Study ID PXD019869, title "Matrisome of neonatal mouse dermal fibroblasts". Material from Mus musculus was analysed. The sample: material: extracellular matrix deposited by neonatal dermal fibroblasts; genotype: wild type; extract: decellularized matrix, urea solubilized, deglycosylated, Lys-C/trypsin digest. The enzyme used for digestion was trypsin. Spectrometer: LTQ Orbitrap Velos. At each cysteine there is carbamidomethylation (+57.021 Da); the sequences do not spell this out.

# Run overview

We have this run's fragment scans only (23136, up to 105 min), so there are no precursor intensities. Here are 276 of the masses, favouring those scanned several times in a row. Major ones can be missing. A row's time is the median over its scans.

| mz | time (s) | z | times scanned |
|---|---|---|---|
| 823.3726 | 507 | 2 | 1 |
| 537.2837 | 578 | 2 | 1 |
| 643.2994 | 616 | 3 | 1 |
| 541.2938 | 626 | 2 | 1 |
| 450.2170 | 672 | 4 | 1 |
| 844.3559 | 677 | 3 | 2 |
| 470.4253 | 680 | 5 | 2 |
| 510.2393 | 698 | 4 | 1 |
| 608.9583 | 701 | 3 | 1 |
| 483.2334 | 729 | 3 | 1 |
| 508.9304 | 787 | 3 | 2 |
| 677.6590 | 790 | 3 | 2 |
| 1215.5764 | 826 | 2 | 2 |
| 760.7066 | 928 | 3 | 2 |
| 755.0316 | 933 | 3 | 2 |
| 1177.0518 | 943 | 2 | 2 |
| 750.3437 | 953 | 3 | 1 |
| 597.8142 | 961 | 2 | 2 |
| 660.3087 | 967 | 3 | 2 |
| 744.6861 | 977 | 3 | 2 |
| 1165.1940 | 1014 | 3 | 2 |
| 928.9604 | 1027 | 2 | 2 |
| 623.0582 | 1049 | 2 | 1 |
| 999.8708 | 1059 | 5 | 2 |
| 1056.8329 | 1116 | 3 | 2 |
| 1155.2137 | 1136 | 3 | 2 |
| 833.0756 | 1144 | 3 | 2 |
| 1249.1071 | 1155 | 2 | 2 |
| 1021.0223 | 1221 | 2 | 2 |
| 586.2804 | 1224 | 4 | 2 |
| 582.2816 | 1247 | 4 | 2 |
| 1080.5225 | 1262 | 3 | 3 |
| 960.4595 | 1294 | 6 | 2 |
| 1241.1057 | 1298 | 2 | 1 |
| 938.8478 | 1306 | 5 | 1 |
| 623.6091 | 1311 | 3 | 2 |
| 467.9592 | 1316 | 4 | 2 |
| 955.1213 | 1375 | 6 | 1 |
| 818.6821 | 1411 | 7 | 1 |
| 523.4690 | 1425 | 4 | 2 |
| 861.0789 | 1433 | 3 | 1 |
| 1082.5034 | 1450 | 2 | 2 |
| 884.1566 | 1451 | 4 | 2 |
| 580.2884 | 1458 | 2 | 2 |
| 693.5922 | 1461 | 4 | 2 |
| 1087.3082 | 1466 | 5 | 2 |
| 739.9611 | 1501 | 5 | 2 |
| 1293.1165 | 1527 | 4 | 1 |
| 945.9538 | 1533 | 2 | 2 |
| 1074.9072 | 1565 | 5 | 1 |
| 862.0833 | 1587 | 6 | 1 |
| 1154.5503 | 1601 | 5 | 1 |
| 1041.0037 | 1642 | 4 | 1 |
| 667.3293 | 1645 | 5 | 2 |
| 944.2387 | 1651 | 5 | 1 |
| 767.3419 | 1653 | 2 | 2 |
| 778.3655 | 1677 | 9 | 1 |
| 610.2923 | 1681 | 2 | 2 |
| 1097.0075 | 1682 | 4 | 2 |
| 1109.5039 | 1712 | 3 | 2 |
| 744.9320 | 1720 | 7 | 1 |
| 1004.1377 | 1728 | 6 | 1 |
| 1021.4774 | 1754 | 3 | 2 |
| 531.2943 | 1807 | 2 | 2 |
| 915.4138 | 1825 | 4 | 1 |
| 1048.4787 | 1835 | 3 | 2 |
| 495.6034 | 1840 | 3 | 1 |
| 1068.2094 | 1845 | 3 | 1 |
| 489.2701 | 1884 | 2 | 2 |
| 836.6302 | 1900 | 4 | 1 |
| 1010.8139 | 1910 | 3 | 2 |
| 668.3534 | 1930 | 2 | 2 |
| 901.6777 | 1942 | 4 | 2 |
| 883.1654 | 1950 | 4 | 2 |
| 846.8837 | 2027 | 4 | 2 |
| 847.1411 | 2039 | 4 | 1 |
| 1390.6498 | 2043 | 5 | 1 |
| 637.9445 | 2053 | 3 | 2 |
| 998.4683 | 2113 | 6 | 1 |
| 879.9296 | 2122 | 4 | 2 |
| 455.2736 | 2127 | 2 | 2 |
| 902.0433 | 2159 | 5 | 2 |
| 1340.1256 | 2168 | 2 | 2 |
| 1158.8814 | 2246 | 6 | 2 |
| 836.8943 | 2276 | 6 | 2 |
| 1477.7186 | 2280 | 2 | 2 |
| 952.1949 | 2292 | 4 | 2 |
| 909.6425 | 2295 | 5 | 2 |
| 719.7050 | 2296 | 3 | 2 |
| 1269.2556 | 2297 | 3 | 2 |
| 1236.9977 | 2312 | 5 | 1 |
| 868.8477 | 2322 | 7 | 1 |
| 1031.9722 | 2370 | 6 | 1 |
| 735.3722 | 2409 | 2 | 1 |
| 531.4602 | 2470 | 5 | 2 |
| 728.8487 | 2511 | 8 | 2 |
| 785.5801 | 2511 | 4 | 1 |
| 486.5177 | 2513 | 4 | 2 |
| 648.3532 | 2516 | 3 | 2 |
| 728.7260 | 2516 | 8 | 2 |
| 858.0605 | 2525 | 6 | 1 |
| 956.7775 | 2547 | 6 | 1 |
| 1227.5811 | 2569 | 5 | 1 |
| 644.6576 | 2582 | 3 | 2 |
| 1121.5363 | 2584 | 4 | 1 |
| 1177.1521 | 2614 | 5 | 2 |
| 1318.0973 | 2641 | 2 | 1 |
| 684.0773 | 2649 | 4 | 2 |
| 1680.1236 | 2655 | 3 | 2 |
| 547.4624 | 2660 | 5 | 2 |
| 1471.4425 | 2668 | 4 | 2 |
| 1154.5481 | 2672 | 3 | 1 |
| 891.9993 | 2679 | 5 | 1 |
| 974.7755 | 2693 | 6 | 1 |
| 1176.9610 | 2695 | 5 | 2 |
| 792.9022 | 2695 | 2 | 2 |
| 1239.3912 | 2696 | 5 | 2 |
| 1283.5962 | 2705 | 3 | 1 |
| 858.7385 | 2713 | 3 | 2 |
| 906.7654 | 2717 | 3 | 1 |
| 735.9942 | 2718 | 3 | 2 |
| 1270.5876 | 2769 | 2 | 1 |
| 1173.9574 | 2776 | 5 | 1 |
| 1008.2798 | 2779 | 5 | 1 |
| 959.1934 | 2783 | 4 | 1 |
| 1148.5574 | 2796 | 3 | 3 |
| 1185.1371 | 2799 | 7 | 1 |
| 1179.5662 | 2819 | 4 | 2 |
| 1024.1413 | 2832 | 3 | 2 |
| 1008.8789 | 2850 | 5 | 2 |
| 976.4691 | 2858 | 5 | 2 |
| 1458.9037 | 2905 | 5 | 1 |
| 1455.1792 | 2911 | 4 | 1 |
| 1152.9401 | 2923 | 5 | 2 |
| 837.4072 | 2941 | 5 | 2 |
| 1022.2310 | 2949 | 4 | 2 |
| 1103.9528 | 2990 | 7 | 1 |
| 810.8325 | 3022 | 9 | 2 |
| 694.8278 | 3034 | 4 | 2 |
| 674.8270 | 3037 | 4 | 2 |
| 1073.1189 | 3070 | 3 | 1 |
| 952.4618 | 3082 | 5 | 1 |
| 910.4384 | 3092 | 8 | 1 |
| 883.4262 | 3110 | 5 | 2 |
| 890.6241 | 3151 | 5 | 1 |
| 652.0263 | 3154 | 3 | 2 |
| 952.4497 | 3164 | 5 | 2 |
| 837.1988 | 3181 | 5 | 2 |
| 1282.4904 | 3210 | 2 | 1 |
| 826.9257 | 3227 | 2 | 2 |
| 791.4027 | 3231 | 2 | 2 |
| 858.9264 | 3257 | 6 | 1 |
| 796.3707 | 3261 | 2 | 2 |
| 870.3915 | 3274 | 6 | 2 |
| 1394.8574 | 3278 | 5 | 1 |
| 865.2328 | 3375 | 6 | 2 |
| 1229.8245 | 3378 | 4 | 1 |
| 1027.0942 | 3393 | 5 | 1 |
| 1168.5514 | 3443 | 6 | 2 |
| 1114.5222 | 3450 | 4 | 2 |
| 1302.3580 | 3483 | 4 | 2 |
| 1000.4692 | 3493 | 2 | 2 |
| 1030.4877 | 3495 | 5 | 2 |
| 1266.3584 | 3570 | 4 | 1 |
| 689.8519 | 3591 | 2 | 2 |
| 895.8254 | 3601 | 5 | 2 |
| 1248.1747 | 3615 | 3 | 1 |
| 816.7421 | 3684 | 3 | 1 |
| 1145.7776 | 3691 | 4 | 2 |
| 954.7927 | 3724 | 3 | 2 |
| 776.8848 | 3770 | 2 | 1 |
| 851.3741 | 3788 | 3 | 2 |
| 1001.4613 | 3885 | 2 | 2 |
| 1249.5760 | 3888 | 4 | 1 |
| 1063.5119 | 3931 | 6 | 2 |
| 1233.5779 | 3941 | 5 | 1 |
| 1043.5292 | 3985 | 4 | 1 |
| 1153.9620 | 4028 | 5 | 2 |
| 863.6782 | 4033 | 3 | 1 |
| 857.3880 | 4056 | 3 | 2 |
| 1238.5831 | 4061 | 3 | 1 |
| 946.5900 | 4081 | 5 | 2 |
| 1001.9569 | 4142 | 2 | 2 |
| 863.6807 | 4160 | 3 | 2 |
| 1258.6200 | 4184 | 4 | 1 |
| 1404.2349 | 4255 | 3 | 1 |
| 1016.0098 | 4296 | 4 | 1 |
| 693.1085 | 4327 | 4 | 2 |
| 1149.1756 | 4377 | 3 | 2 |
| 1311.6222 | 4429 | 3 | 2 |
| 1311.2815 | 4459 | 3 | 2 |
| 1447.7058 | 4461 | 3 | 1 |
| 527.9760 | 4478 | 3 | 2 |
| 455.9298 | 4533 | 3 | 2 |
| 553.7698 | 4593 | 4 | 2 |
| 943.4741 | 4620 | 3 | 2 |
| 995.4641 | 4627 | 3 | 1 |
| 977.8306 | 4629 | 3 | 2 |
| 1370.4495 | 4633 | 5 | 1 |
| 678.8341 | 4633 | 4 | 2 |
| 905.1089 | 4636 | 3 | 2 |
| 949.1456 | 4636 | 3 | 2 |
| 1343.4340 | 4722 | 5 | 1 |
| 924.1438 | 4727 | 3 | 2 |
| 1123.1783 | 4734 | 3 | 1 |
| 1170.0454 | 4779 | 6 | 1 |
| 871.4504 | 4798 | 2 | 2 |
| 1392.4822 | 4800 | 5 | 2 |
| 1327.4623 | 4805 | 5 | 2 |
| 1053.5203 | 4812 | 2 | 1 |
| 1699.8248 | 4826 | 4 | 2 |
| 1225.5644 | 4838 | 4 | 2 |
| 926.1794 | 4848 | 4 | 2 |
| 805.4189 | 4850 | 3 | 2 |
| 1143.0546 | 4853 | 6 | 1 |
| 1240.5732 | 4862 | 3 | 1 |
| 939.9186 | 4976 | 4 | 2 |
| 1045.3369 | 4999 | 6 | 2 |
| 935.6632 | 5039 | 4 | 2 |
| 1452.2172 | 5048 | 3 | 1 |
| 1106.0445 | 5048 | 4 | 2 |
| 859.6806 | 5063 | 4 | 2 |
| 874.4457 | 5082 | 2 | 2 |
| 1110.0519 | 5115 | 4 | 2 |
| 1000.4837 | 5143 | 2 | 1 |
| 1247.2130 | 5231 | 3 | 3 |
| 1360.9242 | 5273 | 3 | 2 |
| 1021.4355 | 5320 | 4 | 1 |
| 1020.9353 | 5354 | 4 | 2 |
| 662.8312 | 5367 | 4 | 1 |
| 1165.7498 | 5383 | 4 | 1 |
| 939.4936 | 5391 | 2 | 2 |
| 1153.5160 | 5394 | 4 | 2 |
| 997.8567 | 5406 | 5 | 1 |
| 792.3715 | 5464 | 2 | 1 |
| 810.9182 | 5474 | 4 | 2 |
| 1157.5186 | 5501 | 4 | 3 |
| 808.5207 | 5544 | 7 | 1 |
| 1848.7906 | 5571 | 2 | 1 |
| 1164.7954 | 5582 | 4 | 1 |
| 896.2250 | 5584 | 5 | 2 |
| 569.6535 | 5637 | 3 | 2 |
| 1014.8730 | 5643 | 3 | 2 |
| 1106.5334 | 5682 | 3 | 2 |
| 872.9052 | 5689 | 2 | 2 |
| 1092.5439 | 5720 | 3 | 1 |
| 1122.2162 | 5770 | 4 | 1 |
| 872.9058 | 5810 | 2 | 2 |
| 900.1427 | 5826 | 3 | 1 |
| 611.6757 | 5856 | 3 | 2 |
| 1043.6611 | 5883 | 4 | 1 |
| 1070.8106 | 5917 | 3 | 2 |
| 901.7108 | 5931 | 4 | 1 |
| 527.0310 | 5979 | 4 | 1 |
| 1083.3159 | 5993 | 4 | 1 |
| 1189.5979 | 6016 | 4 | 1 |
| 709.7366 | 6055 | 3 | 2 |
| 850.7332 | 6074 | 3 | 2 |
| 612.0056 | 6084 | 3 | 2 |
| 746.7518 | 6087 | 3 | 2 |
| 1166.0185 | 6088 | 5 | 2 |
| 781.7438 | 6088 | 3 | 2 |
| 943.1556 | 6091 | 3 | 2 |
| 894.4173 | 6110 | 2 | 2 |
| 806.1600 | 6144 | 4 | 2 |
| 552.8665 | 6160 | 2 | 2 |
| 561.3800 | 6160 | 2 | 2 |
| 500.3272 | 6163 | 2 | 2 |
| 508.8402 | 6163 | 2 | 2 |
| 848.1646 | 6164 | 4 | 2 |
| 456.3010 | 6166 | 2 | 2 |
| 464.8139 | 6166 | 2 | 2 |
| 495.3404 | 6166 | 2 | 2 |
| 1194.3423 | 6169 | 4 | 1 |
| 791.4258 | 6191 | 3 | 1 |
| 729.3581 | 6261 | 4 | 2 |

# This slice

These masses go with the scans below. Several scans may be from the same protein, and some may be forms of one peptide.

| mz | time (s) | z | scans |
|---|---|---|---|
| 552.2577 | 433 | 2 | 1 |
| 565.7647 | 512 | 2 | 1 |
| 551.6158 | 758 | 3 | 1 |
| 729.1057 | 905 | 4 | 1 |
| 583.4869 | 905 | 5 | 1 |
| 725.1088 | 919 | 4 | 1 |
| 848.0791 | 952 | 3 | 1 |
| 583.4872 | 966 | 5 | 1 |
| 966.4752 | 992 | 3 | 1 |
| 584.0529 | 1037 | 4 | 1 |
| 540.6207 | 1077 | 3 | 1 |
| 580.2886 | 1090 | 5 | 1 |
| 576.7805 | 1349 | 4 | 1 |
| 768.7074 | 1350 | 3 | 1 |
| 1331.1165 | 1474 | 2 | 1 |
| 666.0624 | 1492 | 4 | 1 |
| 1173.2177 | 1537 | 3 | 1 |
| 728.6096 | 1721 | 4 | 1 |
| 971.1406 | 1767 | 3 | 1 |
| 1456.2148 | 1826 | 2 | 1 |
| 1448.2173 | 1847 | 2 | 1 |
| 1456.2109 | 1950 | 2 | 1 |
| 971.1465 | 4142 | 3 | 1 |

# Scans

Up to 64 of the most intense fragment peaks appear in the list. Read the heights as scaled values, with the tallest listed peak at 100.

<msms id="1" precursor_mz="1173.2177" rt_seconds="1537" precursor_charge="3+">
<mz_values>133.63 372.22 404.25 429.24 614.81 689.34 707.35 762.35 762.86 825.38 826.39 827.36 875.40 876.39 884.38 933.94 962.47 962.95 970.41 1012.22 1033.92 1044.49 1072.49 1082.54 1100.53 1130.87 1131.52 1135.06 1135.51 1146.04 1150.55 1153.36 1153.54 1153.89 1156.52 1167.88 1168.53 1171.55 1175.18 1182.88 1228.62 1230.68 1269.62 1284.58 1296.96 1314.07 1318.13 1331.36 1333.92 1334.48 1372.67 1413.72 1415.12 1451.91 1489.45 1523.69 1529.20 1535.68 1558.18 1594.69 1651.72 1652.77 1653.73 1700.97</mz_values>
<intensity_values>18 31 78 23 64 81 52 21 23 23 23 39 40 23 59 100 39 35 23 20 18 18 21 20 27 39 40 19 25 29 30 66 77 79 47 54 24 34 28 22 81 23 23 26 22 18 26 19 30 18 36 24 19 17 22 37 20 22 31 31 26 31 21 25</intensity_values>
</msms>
Plausible peptides:
1) GAP(ox)GDRGEAGPP(ox)GPAGFAGPP(ox)GADGQPGAKGEP(ox)GDTGVK (20%)
2) GAP(ox)GDRGEAGPPGP(ox)AGFAGPP(ox)GADGQPGAKGEP(ox)GDTGVK (15%)
3) something unlisted (65%)
The fragments leave the site open.
From: Collagen alpha-1(I) chain (Col1a1, P11087), if the peptide is right
Identified fragments (top candidate): 404.25 (y4); 614.81 (y13++); 689.34 (y7); 707.35 (y15++); 762.35 (b17++); 762.86 (b17++ iso1); 826.39 (b19++); 827.36 (b9); 875.40 (y9); 884.38 (b10); 933.94 (y20++); 962.47 (y21++); 1072.49 (b25-H2O++); 1228.62 (y13); 1372.67 (y31-H2O++); 1413.72 (y15); 1415.12 (b32++); 1523.69 (b17); 1651.72 (b19)

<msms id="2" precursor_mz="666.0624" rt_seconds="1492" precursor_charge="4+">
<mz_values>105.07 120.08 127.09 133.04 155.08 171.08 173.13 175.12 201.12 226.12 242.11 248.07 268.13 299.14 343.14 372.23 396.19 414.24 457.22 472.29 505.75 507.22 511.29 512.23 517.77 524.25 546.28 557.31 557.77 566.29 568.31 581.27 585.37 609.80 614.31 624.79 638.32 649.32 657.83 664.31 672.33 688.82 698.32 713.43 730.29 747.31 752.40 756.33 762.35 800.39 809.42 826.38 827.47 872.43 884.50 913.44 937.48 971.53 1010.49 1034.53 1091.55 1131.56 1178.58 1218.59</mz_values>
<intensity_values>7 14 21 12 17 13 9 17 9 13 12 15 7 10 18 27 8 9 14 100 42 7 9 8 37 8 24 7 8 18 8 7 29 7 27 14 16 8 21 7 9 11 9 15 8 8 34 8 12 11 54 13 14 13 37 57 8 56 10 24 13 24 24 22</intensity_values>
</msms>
Plausible peptides:
1) GAP(ox)GDRGEAGPP(ox)GPAGFAGPP(ox)GADGQPGAK (35%)
2) something unlisted (65%)
From: Collagen alpha-1(I) chain (Col1a1, P11087), if the peptide is right
Identified fragments: 120.08 (F immonium); 201.12 (y2-NH3); 226.12 (internal AGP); 242.11 (b3); 268.13 (internal GPP(ox)); 299.14 (b4); 372.23 (y4); 396.19 (internal P(ox)GPAG); 457.22 (y10++); 505.75 (y11++); 624.79 (b14++); 672.33 (y7); 688.82 (b16++); 756.33 (b8); 762.35 (b17++); 800.39 (y9); 826.38 (b19++); 913.44 (y10); 1010.49 (y11)

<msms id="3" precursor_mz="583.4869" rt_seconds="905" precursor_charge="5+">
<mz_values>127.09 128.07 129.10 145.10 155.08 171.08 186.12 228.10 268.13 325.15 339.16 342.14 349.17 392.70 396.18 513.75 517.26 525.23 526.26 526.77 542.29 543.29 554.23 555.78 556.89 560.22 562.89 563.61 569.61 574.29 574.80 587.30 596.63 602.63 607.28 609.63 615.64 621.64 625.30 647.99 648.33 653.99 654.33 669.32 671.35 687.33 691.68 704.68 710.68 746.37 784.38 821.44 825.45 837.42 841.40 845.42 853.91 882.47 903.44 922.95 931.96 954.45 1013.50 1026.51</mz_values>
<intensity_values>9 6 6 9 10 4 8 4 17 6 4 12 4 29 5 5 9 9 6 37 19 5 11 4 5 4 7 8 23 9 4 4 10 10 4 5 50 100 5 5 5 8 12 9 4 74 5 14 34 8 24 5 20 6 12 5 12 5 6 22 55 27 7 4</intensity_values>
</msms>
Plausible peptides:
1) EGGKGPRGETGPAGRP(ox)GEVGPP(ox)GPP(ox)GP(ox)AGEK (35%)
2) something unlisted (65%)
From: Collagen alpha-1(I) chain (Col1a1, P11087), if the peptide is right
Identified fragments: 127.09 (internal GP-CO); 129.10 (y1-H2O); 155.08 (internal GP); 171.08 (internal P(ox)G); 186.12 (internal GK); 268.13 (internal GPP(ox)); 325.15 (internal GPP(ox)G); 392.70 (y8++); 513.75 (b11++); 517.26 (y5); 526.26 (b6); 569.61 (b18+++); 574.29 (y6); 602.63 (b19+++); 621.64 (b20+++); 653.99 (b21+++); 654.33 (b21+++ iso1); 669.32 (y7-H2O); 687.33 (y7); 691.68 (b22+++); 710.68 (b23+++); 784.38 (y8); 841.40 (y9); 853.91 (b18++); 903.44 (b19++); 922.95 (b20-H2O++); 931.96 (b20++); 954.45 (y10); 1026.51 (b11)

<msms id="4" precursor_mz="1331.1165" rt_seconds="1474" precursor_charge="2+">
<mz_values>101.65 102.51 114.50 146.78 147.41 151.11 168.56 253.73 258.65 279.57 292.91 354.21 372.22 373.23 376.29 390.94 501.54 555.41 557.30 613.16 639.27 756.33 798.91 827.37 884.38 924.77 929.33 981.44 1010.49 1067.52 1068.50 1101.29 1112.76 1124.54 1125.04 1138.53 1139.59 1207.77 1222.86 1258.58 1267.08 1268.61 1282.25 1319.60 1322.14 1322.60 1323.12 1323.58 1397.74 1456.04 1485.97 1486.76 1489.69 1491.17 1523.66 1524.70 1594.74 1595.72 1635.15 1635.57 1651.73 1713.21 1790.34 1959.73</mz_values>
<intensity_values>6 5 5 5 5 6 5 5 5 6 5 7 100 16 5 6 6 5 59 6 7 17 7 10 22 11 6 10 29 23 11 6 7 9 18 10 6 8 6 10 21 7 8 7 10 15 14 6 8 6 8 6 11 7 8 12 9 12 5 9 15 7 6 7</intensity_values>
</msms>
Plausible peptides:
1) GAP(ox)GDRGEAGPP(ox)GPAGFAGPP(ox)GADGQPGAK (35%)
2) something unlisted (65%)
From: Collagen alpha-1(I) chain (Col1a1, P11087), if the peptide is right
Identified fragments: 354.21 (y4-H2O); 372.22 (y4); 557.30 (y6); 756.33 (b8); 827.37 (b9); 884.38 (b10); 981.44 (b11); 1010.49 (y11); 1067.52 (y12); 1124.54 (y25++); 1125.04 (y25++ iso1); 1138.53 (y13); 1258.58 (y28-NH3++); 1267.08 (y28++); 1268.61 (y14-NH3); 1319.60 (b15); 1322.60 (p-NH3++); 1523.66 (b17); 1594.74 (b18); 1651.73 (b19)

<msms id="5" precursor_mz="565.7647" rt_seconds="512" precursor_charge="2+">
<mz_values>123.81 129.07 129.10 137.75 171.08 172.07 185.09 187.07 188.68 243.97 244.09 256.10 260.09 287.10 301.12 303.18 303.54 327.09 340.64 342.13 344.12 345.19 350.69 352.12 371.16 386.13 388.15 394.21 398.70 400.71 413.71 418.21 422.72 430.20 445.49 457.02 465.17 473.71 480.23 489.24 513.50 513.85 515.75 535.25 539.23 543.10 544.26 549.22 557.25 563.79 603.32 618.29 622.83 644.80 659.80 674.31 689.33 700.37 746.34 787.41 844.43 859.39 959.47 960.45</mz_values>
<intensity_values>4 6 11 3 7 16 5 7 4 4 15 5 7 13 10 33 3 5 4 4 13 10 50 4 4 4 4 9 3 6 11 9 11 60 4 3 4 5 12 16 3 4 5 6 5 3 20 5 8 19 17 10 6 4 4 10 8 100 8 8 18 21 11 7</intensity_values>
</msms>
Plausible peptides:
1) (carb)-GADGSPGKDGAR (85%)
2) something unlisted (15%)
From: Collagen alpha-1(I) chain (Col1a1, P11087)
Identified fragments: 129.07 (internal GA); 172.07 (b2); 185.09 (internal SP); 187.07 (internal AD); 244.09 (internal ADG); 260.09 (internal DGS); 287.10 (b3); 303.18 (y3); 344.12 (b4); 350.69 (y7++); 394.21 (y8++); 413.71 (y9-H2O++); 418.21 (y4); 422.72 (y9++); 480.23 (y10++); 515.75 (y11++); 557.25 (p-NH3++); 603.32 (y6); 700.37 (y7); 787.41 (y8); 844.43 (y9); 959.47 (y10)

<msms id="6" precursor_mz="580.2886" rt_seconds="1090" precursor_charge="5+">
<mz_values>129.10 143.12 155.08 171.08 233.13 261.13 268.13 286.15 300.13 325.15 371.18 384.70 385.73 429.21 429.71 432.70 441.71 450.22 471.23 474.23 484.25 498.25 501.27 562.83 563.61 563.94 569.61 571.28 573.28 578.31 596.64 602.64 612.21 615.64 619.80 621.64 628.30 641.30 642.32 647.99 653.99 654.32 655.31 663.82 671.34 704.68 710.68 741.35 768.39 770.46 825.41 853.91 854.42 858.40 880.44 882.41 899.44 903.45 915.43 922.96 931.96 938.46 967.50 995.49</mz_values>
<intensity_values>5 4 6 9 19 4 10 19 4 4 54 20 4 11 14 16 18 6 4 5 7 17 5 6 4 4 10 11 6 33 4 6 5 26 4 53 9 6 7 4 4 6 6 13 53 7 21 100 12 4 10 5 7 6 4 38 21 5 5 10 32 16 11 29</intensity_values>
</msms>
Plausible peptides:
1) EGGKGPRGETGPAGRP(ox)GEVGPP(ox)GPP(ox)GPAGEK (30%)
2) something unlisted (70%)
From: Collagen alpha-1(I) chain (Col1a1, P11087), if the peptide is right
Identified fragments: 129.10 (y1-H2O); 268.13 (internal GPP(ox)); 325.15 (internal GPP(ox)G); 384.70 (y8++); 429.21 (b5); 501.27 (y5); 569.61 (b18+++); 602.64 (b19+++); 621.64 (b20+++); 653.99 (b21+++); 654.32 (b21+++ iso1); 671.34 (y7); 710.68 (b23+++); 768.39 (y8); 825.41 (y9); 853.91 (b18++); 854.42 (b18++ iso1); 903.45 (b19++); 922.96 (b20-H2O++); 931.96 (b20++); 938.46 (y10)

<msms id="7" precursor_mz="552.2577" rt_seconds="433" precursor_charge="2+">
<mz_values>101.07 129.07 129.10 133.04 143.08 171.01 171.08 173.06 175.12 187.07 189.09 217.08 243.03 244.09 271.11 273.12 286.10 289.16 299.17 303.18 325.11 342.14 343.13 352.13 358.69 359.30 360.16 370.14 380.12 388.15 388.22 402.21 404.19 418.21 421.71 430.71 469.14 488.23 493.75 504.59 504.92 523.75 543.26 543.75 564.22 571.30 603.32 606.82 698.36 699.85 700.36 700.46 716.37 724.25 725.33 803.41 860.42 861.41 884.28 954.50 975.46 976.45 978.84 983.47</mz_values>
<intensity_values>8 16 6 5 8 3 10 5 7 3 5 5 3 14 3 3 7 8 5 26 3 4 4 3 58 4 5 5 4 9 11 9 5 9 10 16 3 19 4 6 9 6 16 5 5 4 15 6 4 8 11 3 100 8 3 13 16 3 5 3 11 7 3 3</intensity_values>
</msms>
Against scan 5, the neutral mass is about 27.01 Da lighter. Shared peaks include scan 5's y3, y4 and y6.
Plausible peptides:
1) GADGSP(ox)GKDGAR (90%)
From: Collagen alpha-1(I) chain (Col1a1, P11087)
Identified fragments: 101.07 (a2); 129.07 (b2); 143.08 (internal P(ox)G-CO); 171.08 (internal P(ox)G); 173.06 (internal DG); 175.12 (y1); 187.07 (internal AD); 244.09 (b3); 299.17 (internal P(ox)GK); 303.18 (y3); 358.69 (y7++); 370.14 (b5-H2O); 388.15 (b5); 402.21 (y8++); 418.21 (y4); 421.71 (y9-H2O++); 430.71 (y9++); 488.23 (y10++); 523.75 (y11++); 543.26 (p-H2O++); 543.75 (p-NH3++); 603.32 (y6); 698.36 (y7-H2O); 716.37 (y7); 803.41 (y8); 860.42 (y9); 975.46 (y10)

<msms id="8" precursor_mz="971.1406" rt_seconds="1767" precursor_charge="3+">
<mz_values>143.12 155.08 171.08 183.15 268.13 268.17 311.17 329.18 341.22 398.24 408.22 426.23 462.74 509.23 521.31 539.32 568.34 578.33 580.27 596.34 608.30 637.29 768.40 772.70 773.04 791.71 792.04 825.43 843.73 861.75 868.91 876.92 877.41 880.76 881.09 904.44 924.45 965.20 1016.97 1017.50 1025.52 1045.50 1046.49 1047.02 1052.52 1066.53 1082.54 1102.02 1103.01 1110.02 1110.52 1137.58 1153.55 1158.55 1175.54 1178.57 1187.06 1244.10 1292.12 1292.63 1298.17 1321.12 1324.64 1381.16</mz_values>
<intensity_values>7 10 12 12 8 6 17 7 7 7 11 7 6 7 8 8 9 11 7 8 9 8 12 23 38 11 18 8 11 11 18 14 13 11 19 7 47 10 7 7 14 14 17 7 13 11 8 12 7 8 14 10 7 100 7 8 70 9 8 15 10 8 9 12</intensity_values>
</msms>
Plausible peptides:
1) GLTGPIGP(ox)P(ox)GPAGAP(ox)GDKGEAGPSGPP(ox)GPTGAR (20%)
2) GLTGPIGP(ox)P(ox)GPAGAPGDKGEAGP(ox)SGPP(ox)GPTGAR (10%)
3) something unlisted (70%)
The fragments leave the site open.
From: Collagen alpha-1(I) chain (Col1a1, P11087), if the peptide is right
Identified fragments (top candidate): 143.12 (a2); 155.08 (internal GP); 171.08 (internal GP(ox)); 268.13 (internal P(ox)GP); 268.17 (internal GPI); 311.17 (b4-H2O); 329.18 (b4); 398.24 (a5); 408.22 (b5-H2O); 426.23 (b5); 509.23 (internal P(ox)P(ox)GPAG); 521.31 (b6-H2O); 539.32 (b6); 568.34 (a7); 578.33 (b7-H2O); 596.34 (b7); 768.40 (y8); 825.43 (y9); 868.91 (y19++); 880.76 (y30+++); 881.09 (y30+++ iso1); 904.44 (y20++); 1016.97 (y23++); 1045.50 (y24++); 1066.53 (y12); 1102.02 (y25++); 1137.58 (y13); 1158.55 (y26++); 1187.06 (y27++); 1292.12 (y29++); 1292.63 (y29++ iso1); 1324.64 (b31-H2O++)

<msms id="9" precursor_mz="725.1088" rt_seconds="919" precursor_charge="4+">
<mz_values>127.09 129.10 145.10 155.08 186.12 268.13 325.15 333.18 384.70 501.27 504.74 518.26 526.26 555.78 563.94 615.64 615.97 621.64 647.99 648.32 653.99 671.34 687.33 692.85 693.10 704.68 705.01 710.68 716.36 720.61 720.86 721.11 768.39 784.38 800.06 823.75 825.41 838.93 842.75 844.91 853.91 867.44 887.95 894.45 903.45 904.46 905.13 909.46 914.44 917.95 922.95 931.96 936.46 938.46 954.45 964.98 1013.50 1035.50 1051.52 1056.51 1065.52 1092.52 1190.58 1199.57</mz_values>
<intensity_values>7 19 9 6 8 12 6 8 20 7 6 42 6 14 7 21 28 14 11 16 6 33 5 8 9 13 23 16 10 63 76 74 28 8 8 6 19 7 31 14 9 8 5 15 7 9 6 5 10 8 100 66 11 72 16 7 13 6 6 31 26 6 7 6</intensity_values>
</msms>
Plausible peptides:
1) EGGKGPRGETGPAGRP(ox)GEVGPP(ox)GPP(ox)GPAGEK (65%)
2) something unlisted (35%)
From: Collagen alpha-1(I) chain (Col1a1, P11087), if the peptide is right
Identified fragments: 127.09 (internal GP-CO); 129.10 (y1-H2O); 155.08 (internal GP); 186.12 (internal GK); 268.13 (internal GPP(ox)); 325.15 (internal GPP(ox)G); 333.18 (y3); 384.70 (y8++); 501.27 (y5); 504.74 (b11-H2O++); 518.26 (y11++); 621.64 (b20+++); 653.99 (b21+++); 671.34 (y7); 692.85 (y30++++); 693.10 (y30++++ iso1); 710.68 (b23+++); 720.61 (p-H2O++++); 720.86 (p-NH3++++); 721.11 (p-NH3++++ iso1); 768.39 (y8); 823.75 (y26+++); 825.41 (y9); 842.75 (y27+++); 844.91 (b18-H2O++); 853.91 (b18++); 887.95 (y19++); 894.45 (b19-H2O++); 903.45 (b19++); 904.46 (y29+++); 922.95 (b20-H2O++); 931.96 (b20++); 936.46 (y20++); 938.46 (y10); 964.98 (y21++); 1035.50 (y11); 1056.51 (b23-H2O++); 1065.52 (b23++); 1092.52 (y12); 1190.58 (b26-NH3++)

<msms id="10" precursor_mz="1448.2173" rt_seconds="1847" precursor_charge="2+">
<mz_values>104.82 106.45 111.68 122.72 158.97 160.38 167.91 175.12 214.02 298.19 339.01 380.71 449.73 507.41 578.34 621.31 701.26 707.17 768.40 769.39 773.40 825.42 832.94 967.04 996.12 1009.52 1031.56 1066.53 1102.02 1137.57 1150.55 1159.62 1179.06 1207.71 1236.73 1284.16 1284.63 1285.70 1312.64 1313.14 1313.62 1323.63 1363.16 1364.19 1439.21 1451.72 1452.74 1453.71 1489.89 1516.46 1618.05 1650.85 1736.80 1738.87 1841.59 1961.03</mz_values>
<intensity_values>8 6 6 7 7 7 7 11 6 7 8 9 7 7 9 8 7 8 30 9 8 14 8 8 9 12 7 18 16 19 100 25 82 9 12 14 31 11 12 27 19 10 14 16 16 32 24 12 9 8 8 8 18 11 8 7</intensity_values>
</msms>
Plausible peptides:
1) GLTGPIGPP(ox)GPAGAP(ox)GDKGEAGPSGPP(ox)GPTGAR (30%)
2) something unlisted (70%)
From: Collagen alpha-1(I) chain (Col1a1, P11087), if the peptide is right
Identified fragments: 175.12 (y1); 578.34 (b7-H2O); 768.40 (y8); 825.42 (y9); 1009.52 (y11); 1031.56 (b12); 1066.53 (y12); 1102.02 (y25++); 1137.57 (y13); 1150.55 (y26++); 1159.62 (b14); 1179.06 (y27++); 1312.64 (y30++); 1313.14 (y30++ iso1); 1323.63 (y15); 1363.16 (y31++); 1439.21 (p-H2O++); 1451.72 (y16); 1736.80 (y19)

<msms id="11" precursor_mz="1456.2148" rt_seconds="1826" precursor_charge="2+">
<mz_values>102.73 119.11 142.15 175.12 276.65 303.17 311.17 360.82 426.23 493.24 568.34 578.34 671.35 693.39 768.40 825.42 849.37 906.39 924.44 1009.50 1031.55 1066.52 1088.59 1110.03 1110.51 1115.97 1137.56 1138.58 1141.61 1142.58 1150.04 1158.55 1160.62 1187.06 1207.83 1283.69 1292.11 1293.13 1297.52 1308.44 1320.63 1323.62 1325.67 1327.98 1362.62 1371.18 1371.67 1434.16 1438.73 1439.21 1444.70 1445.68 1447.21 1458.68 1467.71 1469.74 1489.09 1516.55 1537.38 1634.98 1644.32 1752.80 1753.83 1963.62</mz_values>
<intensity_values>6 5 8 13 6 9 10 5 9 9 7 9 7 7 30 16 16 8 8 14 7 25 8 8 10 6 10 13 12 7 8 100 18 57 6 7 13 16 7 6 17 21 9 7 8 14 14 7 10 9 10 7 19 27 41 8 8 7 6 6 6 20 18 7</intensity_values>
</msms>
Plausible peptides:
1) GLTGPIGPP(ox)GPAGAP(ox)GDKGEAGP(ox)SGPP(ox)GPTGAR (40%)
2) GLTGPIGPP(ox)GP(ox)AGAP(ox)GDKGEAGPSGPP(ox)GPTGAR (25%)
3) something unlisted (35%)
The fragments leave the site open.
From: Collagen alpha-1(I) chain (Col1a1, P11087), if the peptide is right
Identified fragments (top candidate): 175.12 (y1); 303.17 (y3); 311.17 (b4-H2O); 426.23 (b5); 493.24 (internal PP(ox)GPAG); 578.34 (b7-H2O); 671.35 (y7); 693.39 (b8); 768.40 (y8); 825.42 (y9); 1031.55 (b12); 1110.03 (y25++); 1141.61 (b14-H2O); 1150.04 (y26-NH3++); 1158.55 (y26++); 1187.06 (y27++); 1292.11 (y29++); 1320.63 (y30++); 1362.62 (y31-NH3++); 1371.18 (y31++); 1444.70 (b17); 1447.21 (p-H2O++); 1467.71 (y16); 1752.80 (y19)

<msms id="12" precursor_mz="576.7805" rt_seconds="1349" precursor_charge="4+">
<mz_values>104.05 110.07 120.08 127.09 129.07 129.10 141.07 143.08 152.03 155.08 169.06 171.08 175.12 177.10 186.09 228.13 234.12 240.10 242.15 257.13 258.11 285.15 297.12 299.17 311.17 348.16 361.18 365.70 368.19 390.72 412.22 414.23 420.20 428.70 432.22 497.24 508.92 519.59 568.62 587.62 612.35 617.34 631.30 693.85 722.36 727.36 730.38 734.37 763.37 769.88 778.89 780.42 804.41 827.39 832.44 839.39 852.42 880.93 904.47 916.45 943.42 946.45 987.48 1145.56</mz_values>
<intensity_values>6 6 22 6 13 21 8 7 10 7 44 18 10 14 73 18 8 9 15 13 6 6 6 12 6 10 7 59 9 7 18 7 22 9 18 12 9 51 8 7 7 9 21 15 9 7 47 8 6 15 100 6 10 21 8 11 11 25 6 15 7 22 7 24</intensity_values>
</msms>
Plausible peptides:
1) GQAGVMGFP(ox)GP(ox)KGTAGEP(ox)GKAGER (75%)
2) something unlisted (25%)
From: Collagen alpha-1(I) chain (Col1a1, P11087), if the peptide is right
Identified fragments: 104.05 (M immonium); 120.08 (F immonium); 129.07 (internal AG); 143.08 (internal P(ox)G-CO); 169.06 (b2-NH3); 171.08 (internal P(ox)G); 175.12 (y1); 186.09 (b2); 228.13 (internal AGV); 240.10 (b3-NH3); 242.15 (internal P(ox)K); 257.13 (b3); 258.11 (internal AGE); 297.12 (b4-NH3); 299.17 (internal GP(ox)K); 361.18 (y3); 365.70 (y7++); 412.22 (internal P(ox)GP(ox)K); 432.22 (y4); 519.59 (y16+++); 568.62 (y17+++); 587.62 (y18+++); 617.34 (y6); 631.30 (y19+++); 693.85 (y14++); 722.36 (y15++); 730.38 (y7); 769.88 (y16-H2O++); 778.89 (y16++); 852.42 (y17++); 880.93 (y18++); 916.45 (y9); 946.45 (y19++); 987.48 (y10); 1145.56 (y12)

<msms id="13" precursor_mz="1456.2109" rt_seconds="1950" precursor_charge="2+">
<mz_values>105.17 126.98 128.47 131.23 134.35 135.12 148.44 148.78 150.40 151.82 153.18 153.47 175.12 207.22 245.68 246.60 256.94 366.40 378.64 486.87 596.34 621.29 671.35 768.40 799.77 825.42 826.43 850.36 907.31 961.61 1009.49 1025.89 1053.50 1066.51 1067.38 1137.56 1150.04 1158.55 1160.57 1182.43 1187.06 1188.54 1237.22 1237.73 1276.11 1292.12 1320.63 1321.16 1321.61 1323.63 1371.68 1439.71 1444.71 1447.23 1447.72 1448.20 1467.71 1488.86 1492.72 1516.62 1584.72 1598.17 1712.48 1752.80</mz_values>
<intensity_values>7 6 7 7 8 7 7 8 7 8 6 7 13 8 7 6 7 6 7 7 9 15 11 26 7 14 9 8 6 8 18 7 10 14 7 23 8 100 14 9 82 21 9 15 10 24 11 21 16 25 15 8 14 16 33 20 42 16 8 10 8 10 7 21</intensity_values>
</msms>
Plausible peptides: none found

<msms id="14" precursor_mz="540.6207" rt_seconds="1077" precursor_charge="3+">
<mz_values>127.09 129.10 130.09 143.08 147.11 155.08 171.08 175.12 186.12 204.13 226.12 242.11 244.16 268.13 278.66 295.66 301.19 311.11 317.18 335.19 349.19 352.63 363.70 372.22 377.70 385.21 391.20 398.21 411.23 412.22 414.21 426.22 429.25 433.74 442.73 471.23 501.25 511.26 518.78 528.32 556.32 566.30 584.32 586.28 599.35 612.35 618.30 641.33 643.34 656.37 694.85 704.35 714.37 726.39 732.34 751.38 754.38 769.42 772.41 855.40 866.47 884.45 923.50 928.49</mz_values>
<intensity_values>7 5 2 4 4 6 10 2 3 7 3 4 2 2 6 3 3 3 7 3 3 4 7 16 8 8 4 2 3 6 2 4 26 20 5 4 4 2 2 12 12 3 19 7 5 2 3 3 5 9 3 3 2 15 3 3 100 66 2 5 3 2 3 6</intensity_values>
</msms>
Plausible peptides:
1) AGERGLP(ox)GPP(ox)GAVGPAGK (90%)
From: Collagen alpha-1(I) chain (Col1a1, P11087)
Identified fragments: 127.09 (internal GP-CO); 129.10 (y1-H2O); 130.09 (y1-NH3); 143.08 (internal P(ox)G-CO); 147.11 (y1); 155.08 (internal GP); 171.08 (internal P(ox)G); 186.12 (y2-H2O); 204.13 (y2); 226.12 (internal GPA); 242.11 (internal P(ox)GA); 268.13 (internal P(ox)GP); 349.19 (b7++); 372.22 (y4); 377.70 (b8++); 385.21 (y9++); 398.21 (internal P(ox)GAVG); 414.21 (b4); 426.22 (b9++); 429.25 (y5); 433.74 (y10++); 471.23 (b5); 511.26 (b11++); 518.78 (y12++); 528.32 (y6); 556.32 (a6); 584.32 (b6); 599.35 (y7); 656.37 (y8); 726.39 (a8); 754.38 (b8); 769.42 (y9); 866.47 (y10); 923.50 (y11)

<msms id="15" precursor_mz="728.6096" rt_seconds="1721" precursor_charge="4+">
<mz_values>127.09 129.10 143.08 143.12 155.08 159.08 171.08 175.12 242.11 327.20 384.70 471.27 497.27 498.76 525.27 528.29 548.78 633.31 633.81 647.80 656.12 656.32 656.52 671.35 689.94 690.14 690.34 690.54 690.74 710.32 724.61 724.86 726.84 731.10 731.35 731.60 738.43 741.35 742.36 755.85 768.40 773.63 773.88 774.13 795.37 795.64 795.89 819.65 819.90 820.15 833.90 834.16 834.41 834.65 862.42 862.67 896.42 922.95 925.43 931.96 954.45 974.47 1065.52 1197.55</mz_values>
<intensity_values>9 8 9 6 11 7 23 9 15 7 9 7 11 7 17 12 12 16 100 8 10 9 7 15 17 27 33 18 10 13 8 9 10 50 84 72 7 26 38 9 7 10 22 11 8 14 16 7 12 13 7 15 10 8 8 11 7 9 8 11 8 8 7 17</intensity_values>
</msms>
Plausible peptides: unknown

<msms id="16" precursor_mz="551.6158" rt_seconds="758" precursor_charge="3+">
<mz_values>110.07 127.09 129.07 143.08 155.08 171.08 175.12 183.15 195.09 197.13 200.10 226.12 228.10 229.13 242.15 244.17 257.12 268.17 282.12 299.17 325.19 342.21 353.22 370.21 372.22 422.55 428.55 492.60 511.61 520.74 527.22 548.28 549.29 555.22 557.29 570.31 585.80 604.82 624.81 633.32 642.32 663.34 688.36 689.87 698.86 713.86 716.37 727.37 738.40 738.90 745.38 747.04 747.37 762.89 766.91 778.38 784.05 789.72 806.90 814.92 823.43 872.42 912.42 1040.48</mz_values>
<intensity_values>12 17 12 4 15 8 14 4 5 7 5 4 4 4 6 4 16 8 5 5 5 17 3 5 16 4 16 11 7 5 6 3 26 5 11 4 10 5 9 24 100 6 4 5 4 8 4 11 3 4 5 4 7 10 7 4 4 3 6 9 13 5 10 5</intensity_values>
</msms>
Plausible peptides:
1) GAAGLP(ox)GP(ox)KGDRGDAGPK (75%)
2) something unlisted (25%)
From: Collagen alpha-1(I) chain (Col1a1, P11087), if the peptide is right
Identified fragments: 127.09 (internal GP-CO); 129.07 (b2); 143.08 (internal AA); 155.08 (internal GP); 171.08 (internal P(ox)G); 200.10 (b3); 226.12 (internal AGP); 229.13 (a4); 242.15 (internal P(ox)K); 244.17 (y2); 257.12 (b4); 299.17 (internal GP(ox)K); 342.21 (a5); 370.21 (b5); 372.22 (y4); 548.28 (y11-H2O++); 557.29 (y11++); 585.80 (y12++); 642.32 (y13++); 698.86 (y14++); 727.37 (y15++); 762.89 (y16++); 872.42 (y9)

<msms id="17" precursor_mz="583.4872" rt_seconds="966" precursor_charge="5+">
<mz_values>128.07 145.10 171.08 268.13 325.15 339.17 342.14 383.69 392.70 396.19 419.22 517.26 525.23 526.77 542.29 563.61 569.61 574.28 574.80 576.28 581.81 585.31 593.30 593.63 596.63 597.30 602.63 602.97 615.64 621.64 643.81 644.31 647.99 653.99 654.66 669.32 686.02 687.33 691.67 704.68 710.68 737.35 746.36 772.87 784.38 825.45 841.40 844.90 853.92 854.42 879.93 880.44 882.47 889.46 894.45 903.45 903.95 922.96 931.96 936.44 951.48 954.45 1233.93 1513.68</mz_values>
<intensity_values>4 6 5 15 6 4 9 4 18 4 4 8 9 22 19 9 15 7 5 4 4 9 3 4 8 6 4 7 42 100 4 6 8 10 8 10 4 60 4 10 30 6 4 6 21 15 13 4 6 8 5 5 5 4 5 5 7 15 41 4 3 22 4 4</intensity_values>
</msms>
Plausible peptides:
1) EGGKGPRGETGPAGRP(ox)GEVGPP(ox)GPP(ox)GP(ox)AGEK (35%)
2) something unlisted (65%)
From: Collagen alpha-1(I) chain (Col1a1, P11087), if the peptide is right
Identified fragments: 171.08 (internal P(ox)G); 268.13 (internal GPP(ox)); 325.15 (internal GPP(ox)G); 383.69 (y8-H2O++); 392.70 (y8++); 517.26 (y5); 569.61 (b18+++); 574.28 (y6); 602.63 (b19+++); 602.97 (b19+++ iso1); 621.64 (b20+++); 653.99 (b21+++); 669.32 (y7-H2O); 687.33 (y7); 691.67 (b22+++); 710.68 (b23+++); 784.38 (y8); 841.40 (y9); 844.90 (b18-H2O++); 853.92 (b18++); 854.42 (b18++ iso1); 894.45 (b19-H2O++); 903.45 (b19++); 903.95 (b19++ iso1); 922.96 (b20-H2O++); 931.96 (b20++); 936.44 (y10-H2O); 954.45 (y10)

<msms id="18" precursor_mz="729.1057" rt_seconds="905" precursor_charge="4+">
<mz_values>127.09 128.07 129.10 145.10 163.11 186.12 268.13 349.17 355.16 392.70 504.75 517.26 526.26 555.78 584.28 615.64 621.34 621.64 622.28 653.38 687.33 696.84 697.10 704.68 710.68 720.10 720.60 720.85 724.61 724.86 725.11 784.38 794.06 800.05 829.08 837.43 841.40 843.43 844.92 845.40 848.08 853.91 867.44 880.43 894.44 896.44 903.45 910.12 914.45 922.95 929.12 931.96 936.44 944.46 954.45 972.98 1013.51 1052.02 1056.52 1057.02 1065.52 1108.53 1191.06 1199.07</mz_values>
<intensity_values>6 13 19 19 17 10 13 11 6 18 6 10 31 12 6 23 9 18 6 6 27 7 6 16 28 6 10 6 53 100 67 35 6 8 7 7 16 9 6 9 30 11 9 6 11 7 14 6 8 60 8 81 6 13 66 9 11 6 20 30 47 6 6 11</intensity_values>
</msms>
Plausible peptides: unidentified

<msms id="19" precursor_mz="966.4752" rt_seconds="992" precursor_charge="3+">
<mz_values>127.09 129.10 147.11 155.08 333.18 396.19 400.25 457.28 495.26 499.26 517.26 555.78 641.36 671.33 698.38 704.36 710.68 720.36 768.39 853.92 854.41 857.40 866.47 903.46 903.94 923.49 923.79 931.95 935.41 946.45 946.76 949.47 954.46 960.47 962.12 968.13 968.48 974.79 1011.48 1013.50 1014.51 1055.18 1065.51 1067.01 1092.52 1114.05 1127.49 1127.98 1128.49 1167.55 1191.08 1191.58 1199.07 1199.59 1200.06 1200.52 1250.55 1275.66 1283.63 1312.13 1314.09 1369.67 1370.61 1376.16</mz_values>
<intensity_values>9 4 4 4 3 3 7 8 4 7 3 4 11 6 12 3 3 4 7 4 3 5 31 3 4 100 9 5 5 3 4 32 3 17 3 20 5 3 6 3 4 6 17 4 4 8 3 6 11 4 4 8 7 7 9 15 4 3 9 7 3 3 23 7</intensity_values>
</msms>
Plausible peptides:
1) EGGKGPRGETGPAGRP(ox)GEVGPP(ox)GPP(ox)GPAGEK (25%)
2) EGGKGPRGETGPAGRP(ox)GEVGPP(ox)GPPGP(ox)AGEK (10%)
3) something unlisted (65%)
The fragments leave the site open.
From: Collagen alpha-1(I) chain (Col1a1, P11087), if the peptide is right
Identified fragments (top candidate): 129.10 (y1-H2O); 147.11 (y1); 333.18 (y3); 671.33 (y7); 704.36 (b15++); 768.39 (y8); 853.92 (b18++); 903.46 (b19++); 931.95 (b20++); 960.47 (p-H2O+++); 1065.51 (b23++); 1092.52 (y12); 1114.05 (b24++); 1191.58 (y13); 1199.07 (b26++); 1376.16 (b30++)

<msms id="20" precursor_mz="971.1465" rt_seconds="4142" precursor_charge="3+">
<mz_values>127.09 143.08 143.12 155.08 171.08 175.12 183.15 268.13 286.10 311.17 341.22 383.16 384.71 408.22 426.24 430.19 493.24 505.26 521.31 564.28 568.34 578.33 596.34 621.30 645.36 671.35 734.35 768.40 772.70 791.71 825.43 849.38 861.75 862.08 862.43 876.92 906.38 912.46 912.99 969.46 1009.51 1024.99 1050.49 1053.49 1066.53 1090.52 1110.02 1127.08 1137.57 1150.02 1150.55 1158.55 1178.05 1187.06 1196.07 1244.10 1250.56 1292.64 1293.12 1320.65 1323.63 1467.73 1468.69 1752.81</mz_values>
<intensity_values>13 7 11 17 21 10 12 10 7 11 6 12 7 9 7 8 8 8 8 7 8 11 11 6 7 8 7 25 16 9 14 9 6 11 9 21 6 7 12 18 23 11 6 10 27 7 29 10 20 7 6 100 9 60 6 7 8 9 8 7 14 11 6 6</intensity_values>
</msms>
Plausible peptides:
1) GLTGPIGPP(ox)GP(ox)AGAP(ox)GDKGEAGPSGPP(ox)GPTGAR (70%)
2) something unlisted (30%)
From: Collagen alpha-1(I) chain (Col1a1, P11087), if the peptide is right
Identified fragments: 127.09 (internal GP-CO); 143.08 (internal P(ox)G-CO); 143.12 (a2); 155.08 (internal GP); 171.08 (internal P(ox)G); 175.12 (y1); 268.13 (internal GPP(ox)); 286.10 (internal P(ox)GD); 311.17 (b4-H2O); 384.71 (y8++); 408.22 (b5-H2O); 426.24 (b5); 430.19 (internal DKGE); 505.26 (y11++); 521.31 (b6-H2O); 568.34 (a7); 578.33 (b7-H2O); 596.34 (b7); 671.35 (y7); 768.40 (y8); 825.43 (y9); 912.46 (y10); 1009.51 (y11); 1024.99 (y23++); 1053.49 (y24++); 1066.53 (y12); 1110.02 (y25++); 1137.57 (y13); 1158.55 (y26++); 1178.05 (y27-H2O++); 1187.06 (y27++); 1320.65 (y30++); 1323.63 (y15)

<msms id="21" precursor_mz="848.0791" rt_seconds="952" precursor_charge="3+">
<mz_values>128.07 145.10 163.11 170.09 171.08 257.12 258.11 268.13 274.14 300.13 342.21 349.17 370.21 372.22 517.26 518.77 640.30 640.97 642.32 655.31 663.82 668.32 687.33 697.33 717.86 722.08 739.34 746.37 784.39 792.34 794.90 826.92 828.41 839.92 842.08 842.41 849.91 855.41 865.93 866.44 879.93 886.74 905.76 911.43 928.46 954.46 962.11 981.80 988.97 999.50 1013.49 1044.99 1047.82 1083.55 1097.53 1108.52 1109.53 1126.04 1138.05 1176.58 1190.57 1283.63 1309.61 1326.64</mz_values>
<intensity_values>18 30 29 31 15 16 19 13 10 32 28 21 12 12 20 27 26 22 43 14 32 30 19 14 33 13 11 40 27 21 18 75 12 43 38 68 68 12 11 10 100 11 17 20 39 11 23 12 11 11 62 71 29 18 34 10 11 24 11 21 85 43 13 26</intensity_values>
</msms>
Plausible peptides: unidentified

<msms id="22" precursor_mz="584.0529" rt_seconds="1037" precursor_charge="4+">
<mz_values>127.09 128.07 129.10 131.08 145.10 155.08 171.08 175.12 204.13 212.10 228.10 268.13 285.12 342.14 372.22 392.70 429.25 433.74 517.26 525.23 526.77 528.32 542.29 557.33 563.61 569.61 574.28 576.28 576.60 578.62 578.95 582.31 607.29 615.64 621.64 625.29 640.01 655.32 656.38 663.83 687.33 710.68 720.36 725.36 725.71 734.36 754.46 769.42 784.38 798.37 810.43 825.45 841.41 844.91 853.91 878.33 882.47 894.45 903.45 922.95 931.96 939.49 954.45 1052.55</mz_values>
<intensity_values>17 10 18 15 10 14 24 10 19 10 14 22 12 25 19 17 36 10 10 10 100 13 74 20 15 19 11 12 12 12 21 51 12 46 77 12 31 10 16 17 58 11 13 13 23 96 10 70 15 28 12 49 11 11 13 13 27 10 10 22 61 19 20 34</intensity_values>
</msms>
Plausible peptides:
1) GTAGEP(ox)GKAGERGLP(ox)GPP(ox)GAVGPAGK (35%)
2) GTAGEPGKAGERGLP(ox)GP(ox)P(ox)GAVGPAGK (5%)
3) something unlisted (60%)
The fragments leave the site open.
From: Collagen alpha-1(I) chain (Col1a1, P11087), if the peptide is right
Identified fragments (top candidate): 129.10 (y1-H2O); 131.08 (a2); 204.13 (y2); 212.10 (b3-H2O); 268.13 (internal P(ox)GP); 372.22 (y4); 429.25 (y5); 433.74 (y10++); 526.77 (y23++++); 528.32 (y6); 578.95 (b19+++); 640.01 (y21+++); 656.38 (y8); 710.68 (b24+++); 725.36 (b16-H2O++); 725.71 (y24+++); 734.36 (b16++); 769.42 (y9); 810.43 (y18++); 894.45 (b20-H2O++); 903.45 (b20++); 1052.55 (y23++)

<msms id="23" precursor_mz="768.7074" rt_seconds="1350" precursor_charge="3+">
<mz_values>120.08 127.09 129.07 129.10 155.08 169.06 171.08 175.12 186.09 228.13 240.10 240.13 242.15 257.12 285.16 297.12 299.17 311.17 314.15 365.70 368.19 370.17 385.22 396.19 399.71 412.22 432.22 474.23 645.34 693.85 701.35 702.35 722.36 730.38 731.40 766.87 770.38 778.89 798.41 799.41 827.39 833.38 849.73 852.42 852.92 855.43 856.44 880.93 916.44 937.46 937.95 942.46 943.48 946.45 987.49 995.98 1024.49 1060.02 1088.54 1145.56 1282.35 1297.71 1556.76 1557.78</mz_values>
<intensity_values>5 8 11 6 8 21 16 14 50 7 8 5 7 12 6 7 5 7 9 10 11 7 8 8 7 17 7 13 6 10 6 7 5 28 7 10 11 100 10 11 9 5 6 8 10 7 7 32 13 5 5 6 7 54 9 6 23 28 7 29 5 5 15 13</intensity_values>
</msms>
Plausible peptides:
1) GQAGVMGFP(ox)GP(ox)KGTAGEP(ox)GKAGER (75%)
2) something unlisted (25%)
From: Collagen alpha-1(I) chain (Col1a1, P11087), if the peptide is right
Identified fragments: 120.08 (F immonium); 129.07 (internal AG); 169.06 (b2-NH3); 171.08 (internal P(ox)G); 175.12 (y1); 186.09 (b2); 228.13 (internal AGV); 240.10 (b3-NH3); 242.15 (internal P(ox)K); 257.12 (b3); 297.12 (b4-NH3); 299.17 (internal GP(ox)K); 314.15 (b4); 365.70 (y7++); 396.19 (b5-NH3); 412.22 (internal P(ox)GP(ox)K); 432.22 (y4); 693.85 (y14++); 722.36 (y15++); 730.38 (y7); 778.89 (y16++); 852.42 (y17++); 852.92 (y17++ iso1); 880.93 (y18++); 916.44 (y9); 937.95 (y19-NH3++); 946.45 (y19++); 987.49 (y10); 995.98 (y20++); 1024.49 (y21++); 1060.02 (y22++); 1088.54 (y11); 1145.56 (y12); 1556.76 (y16)

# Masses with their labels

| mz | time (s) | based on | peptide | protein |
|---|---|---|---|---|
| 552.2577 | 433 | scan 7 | GADGSP(ox)GKDGAR | Col1a1 |
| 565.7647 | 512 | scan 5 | (carb)-GADGSPGKDGAR | Col1a1 |
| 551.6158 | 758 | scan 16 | GAAGLP(ox)GP(ox)KGDRGDAGPK (uncertain) | Col1a1, if the peptide is right |
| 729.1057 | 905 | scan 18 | unlabelled | - |
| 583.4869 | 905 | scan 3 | EGGKGPRGETGPAGRP(ox)GEVGPP(ox)GPP(ox)GP(ox)AGEK (only a guess) | Col1a1, if the peptide is right |
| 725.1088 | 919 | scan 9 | EGGKGPRGETGPAGRP(ox)GEVGPP(ox)GPP(ox)GPAGEK (uncertain) | Col1a1, if the peptide is right |
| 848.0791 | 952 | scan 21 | unlabelled | - |
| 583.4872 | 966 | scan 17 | EGGKGPRGETGPAGRP(ox)GEVGPP(ox)GPP(ox)GP(ox)AGEK (only a guess) | Col1a1, if the peptide is right |
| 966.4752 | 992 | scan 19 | EGGKGPRGETGPAGRP(ox)GEVGPP(ox)GPP(ox)GPAGEK (only a guess) | Col1a1, if the peptide is right |
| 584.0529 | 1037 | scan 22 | GTAGEP(ox)GKAGERGLP(ox)GPP(ox)GAVGPAGK (only a guess) | Col1a1, if the peptide is right |
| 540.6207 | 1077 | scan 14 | AGERGLP(ox)GPP(ox)GAVGPAGK | Col1a1 |
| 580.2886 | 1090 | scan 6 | EGGKGPRGETGPAGRP(ox)GEVGPP(ox)GPP(ox)GPAGEK (only a guess) | Col1a1, if the peptide is right |
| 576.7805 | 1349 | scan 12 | GQAGVMGFP(ox)GP(ox)KGTAGEP(ox)GKAGER (uncertain) | Col1a1, if the peptide is right |
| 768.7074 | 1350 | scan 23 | GQAGVMGFP(ox)GP(ox)KGTAGEP(ox)GKAGER (uncertain) | Col1a1, if the peptide is right |
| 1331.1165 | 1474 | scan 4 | GAP(ox)GDRGEAGPP(ox)GPAGFAGPP(ox)GADGQPGAK (only a guess) | Col1a1, if the peptide is right |
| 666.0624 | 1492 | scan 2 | GAP(ox)GDRGEAGPP(ox)GPAGFAGPP(ox)GADGQPGAK (only a guess) | Col1a1, if the peptide is right |
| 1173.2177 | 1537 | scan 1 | GAP(ox)GDRGEAGPP(ox)GPAGFAGPP(ox)GADGQPGAKGEP(ox)GDTGVK (only a guess) | Col1a1, if the peptide is right |
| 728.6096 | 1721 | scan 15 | unlabelled | - |
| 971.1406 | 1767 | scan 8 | GLTGPIGP(ox)P(ox)GPAGAP(ox)GDKGEAGPSGPP(ox)GPTGAR (only a guess) | Col1a1, if the peptide is right |
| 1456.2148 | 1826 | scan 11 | GLTGPIGPP(ox)GPAGAP(ox)GDKGEAGP(ox)SGPP(ox)GPTGAR (only a guess) | Col1a1, if the peptide is right |
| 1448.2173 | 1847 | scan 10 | GLTGPIGPP(ox)GPAGAP(ox)GDKGEAGPSGPP(ox)GPTGAR (only a guess) | Col1a1, if the peptide is right |
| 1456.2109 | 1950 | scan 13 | unlabelled | - |
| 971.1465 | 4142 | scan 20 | GLTGPIGPP(ox)GP(ox)AGAP(ox)GDKGEAGPSGPP(ox)GPTGAR (uncertain) | Col1a1, if the peptide is right |

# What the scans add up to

- Scans 5, 7 and 14: 2 peptides of Collagen alpha-1(I) chain (Col1a1, P11087). These scans cover residues 584-601 and 741-752 of its 1453 residues. Scans 1, 2, 3, 4, 6, 8, 9, 10, 11, 12, 16, 17, 19, 20, 22 and 23 may belong here too.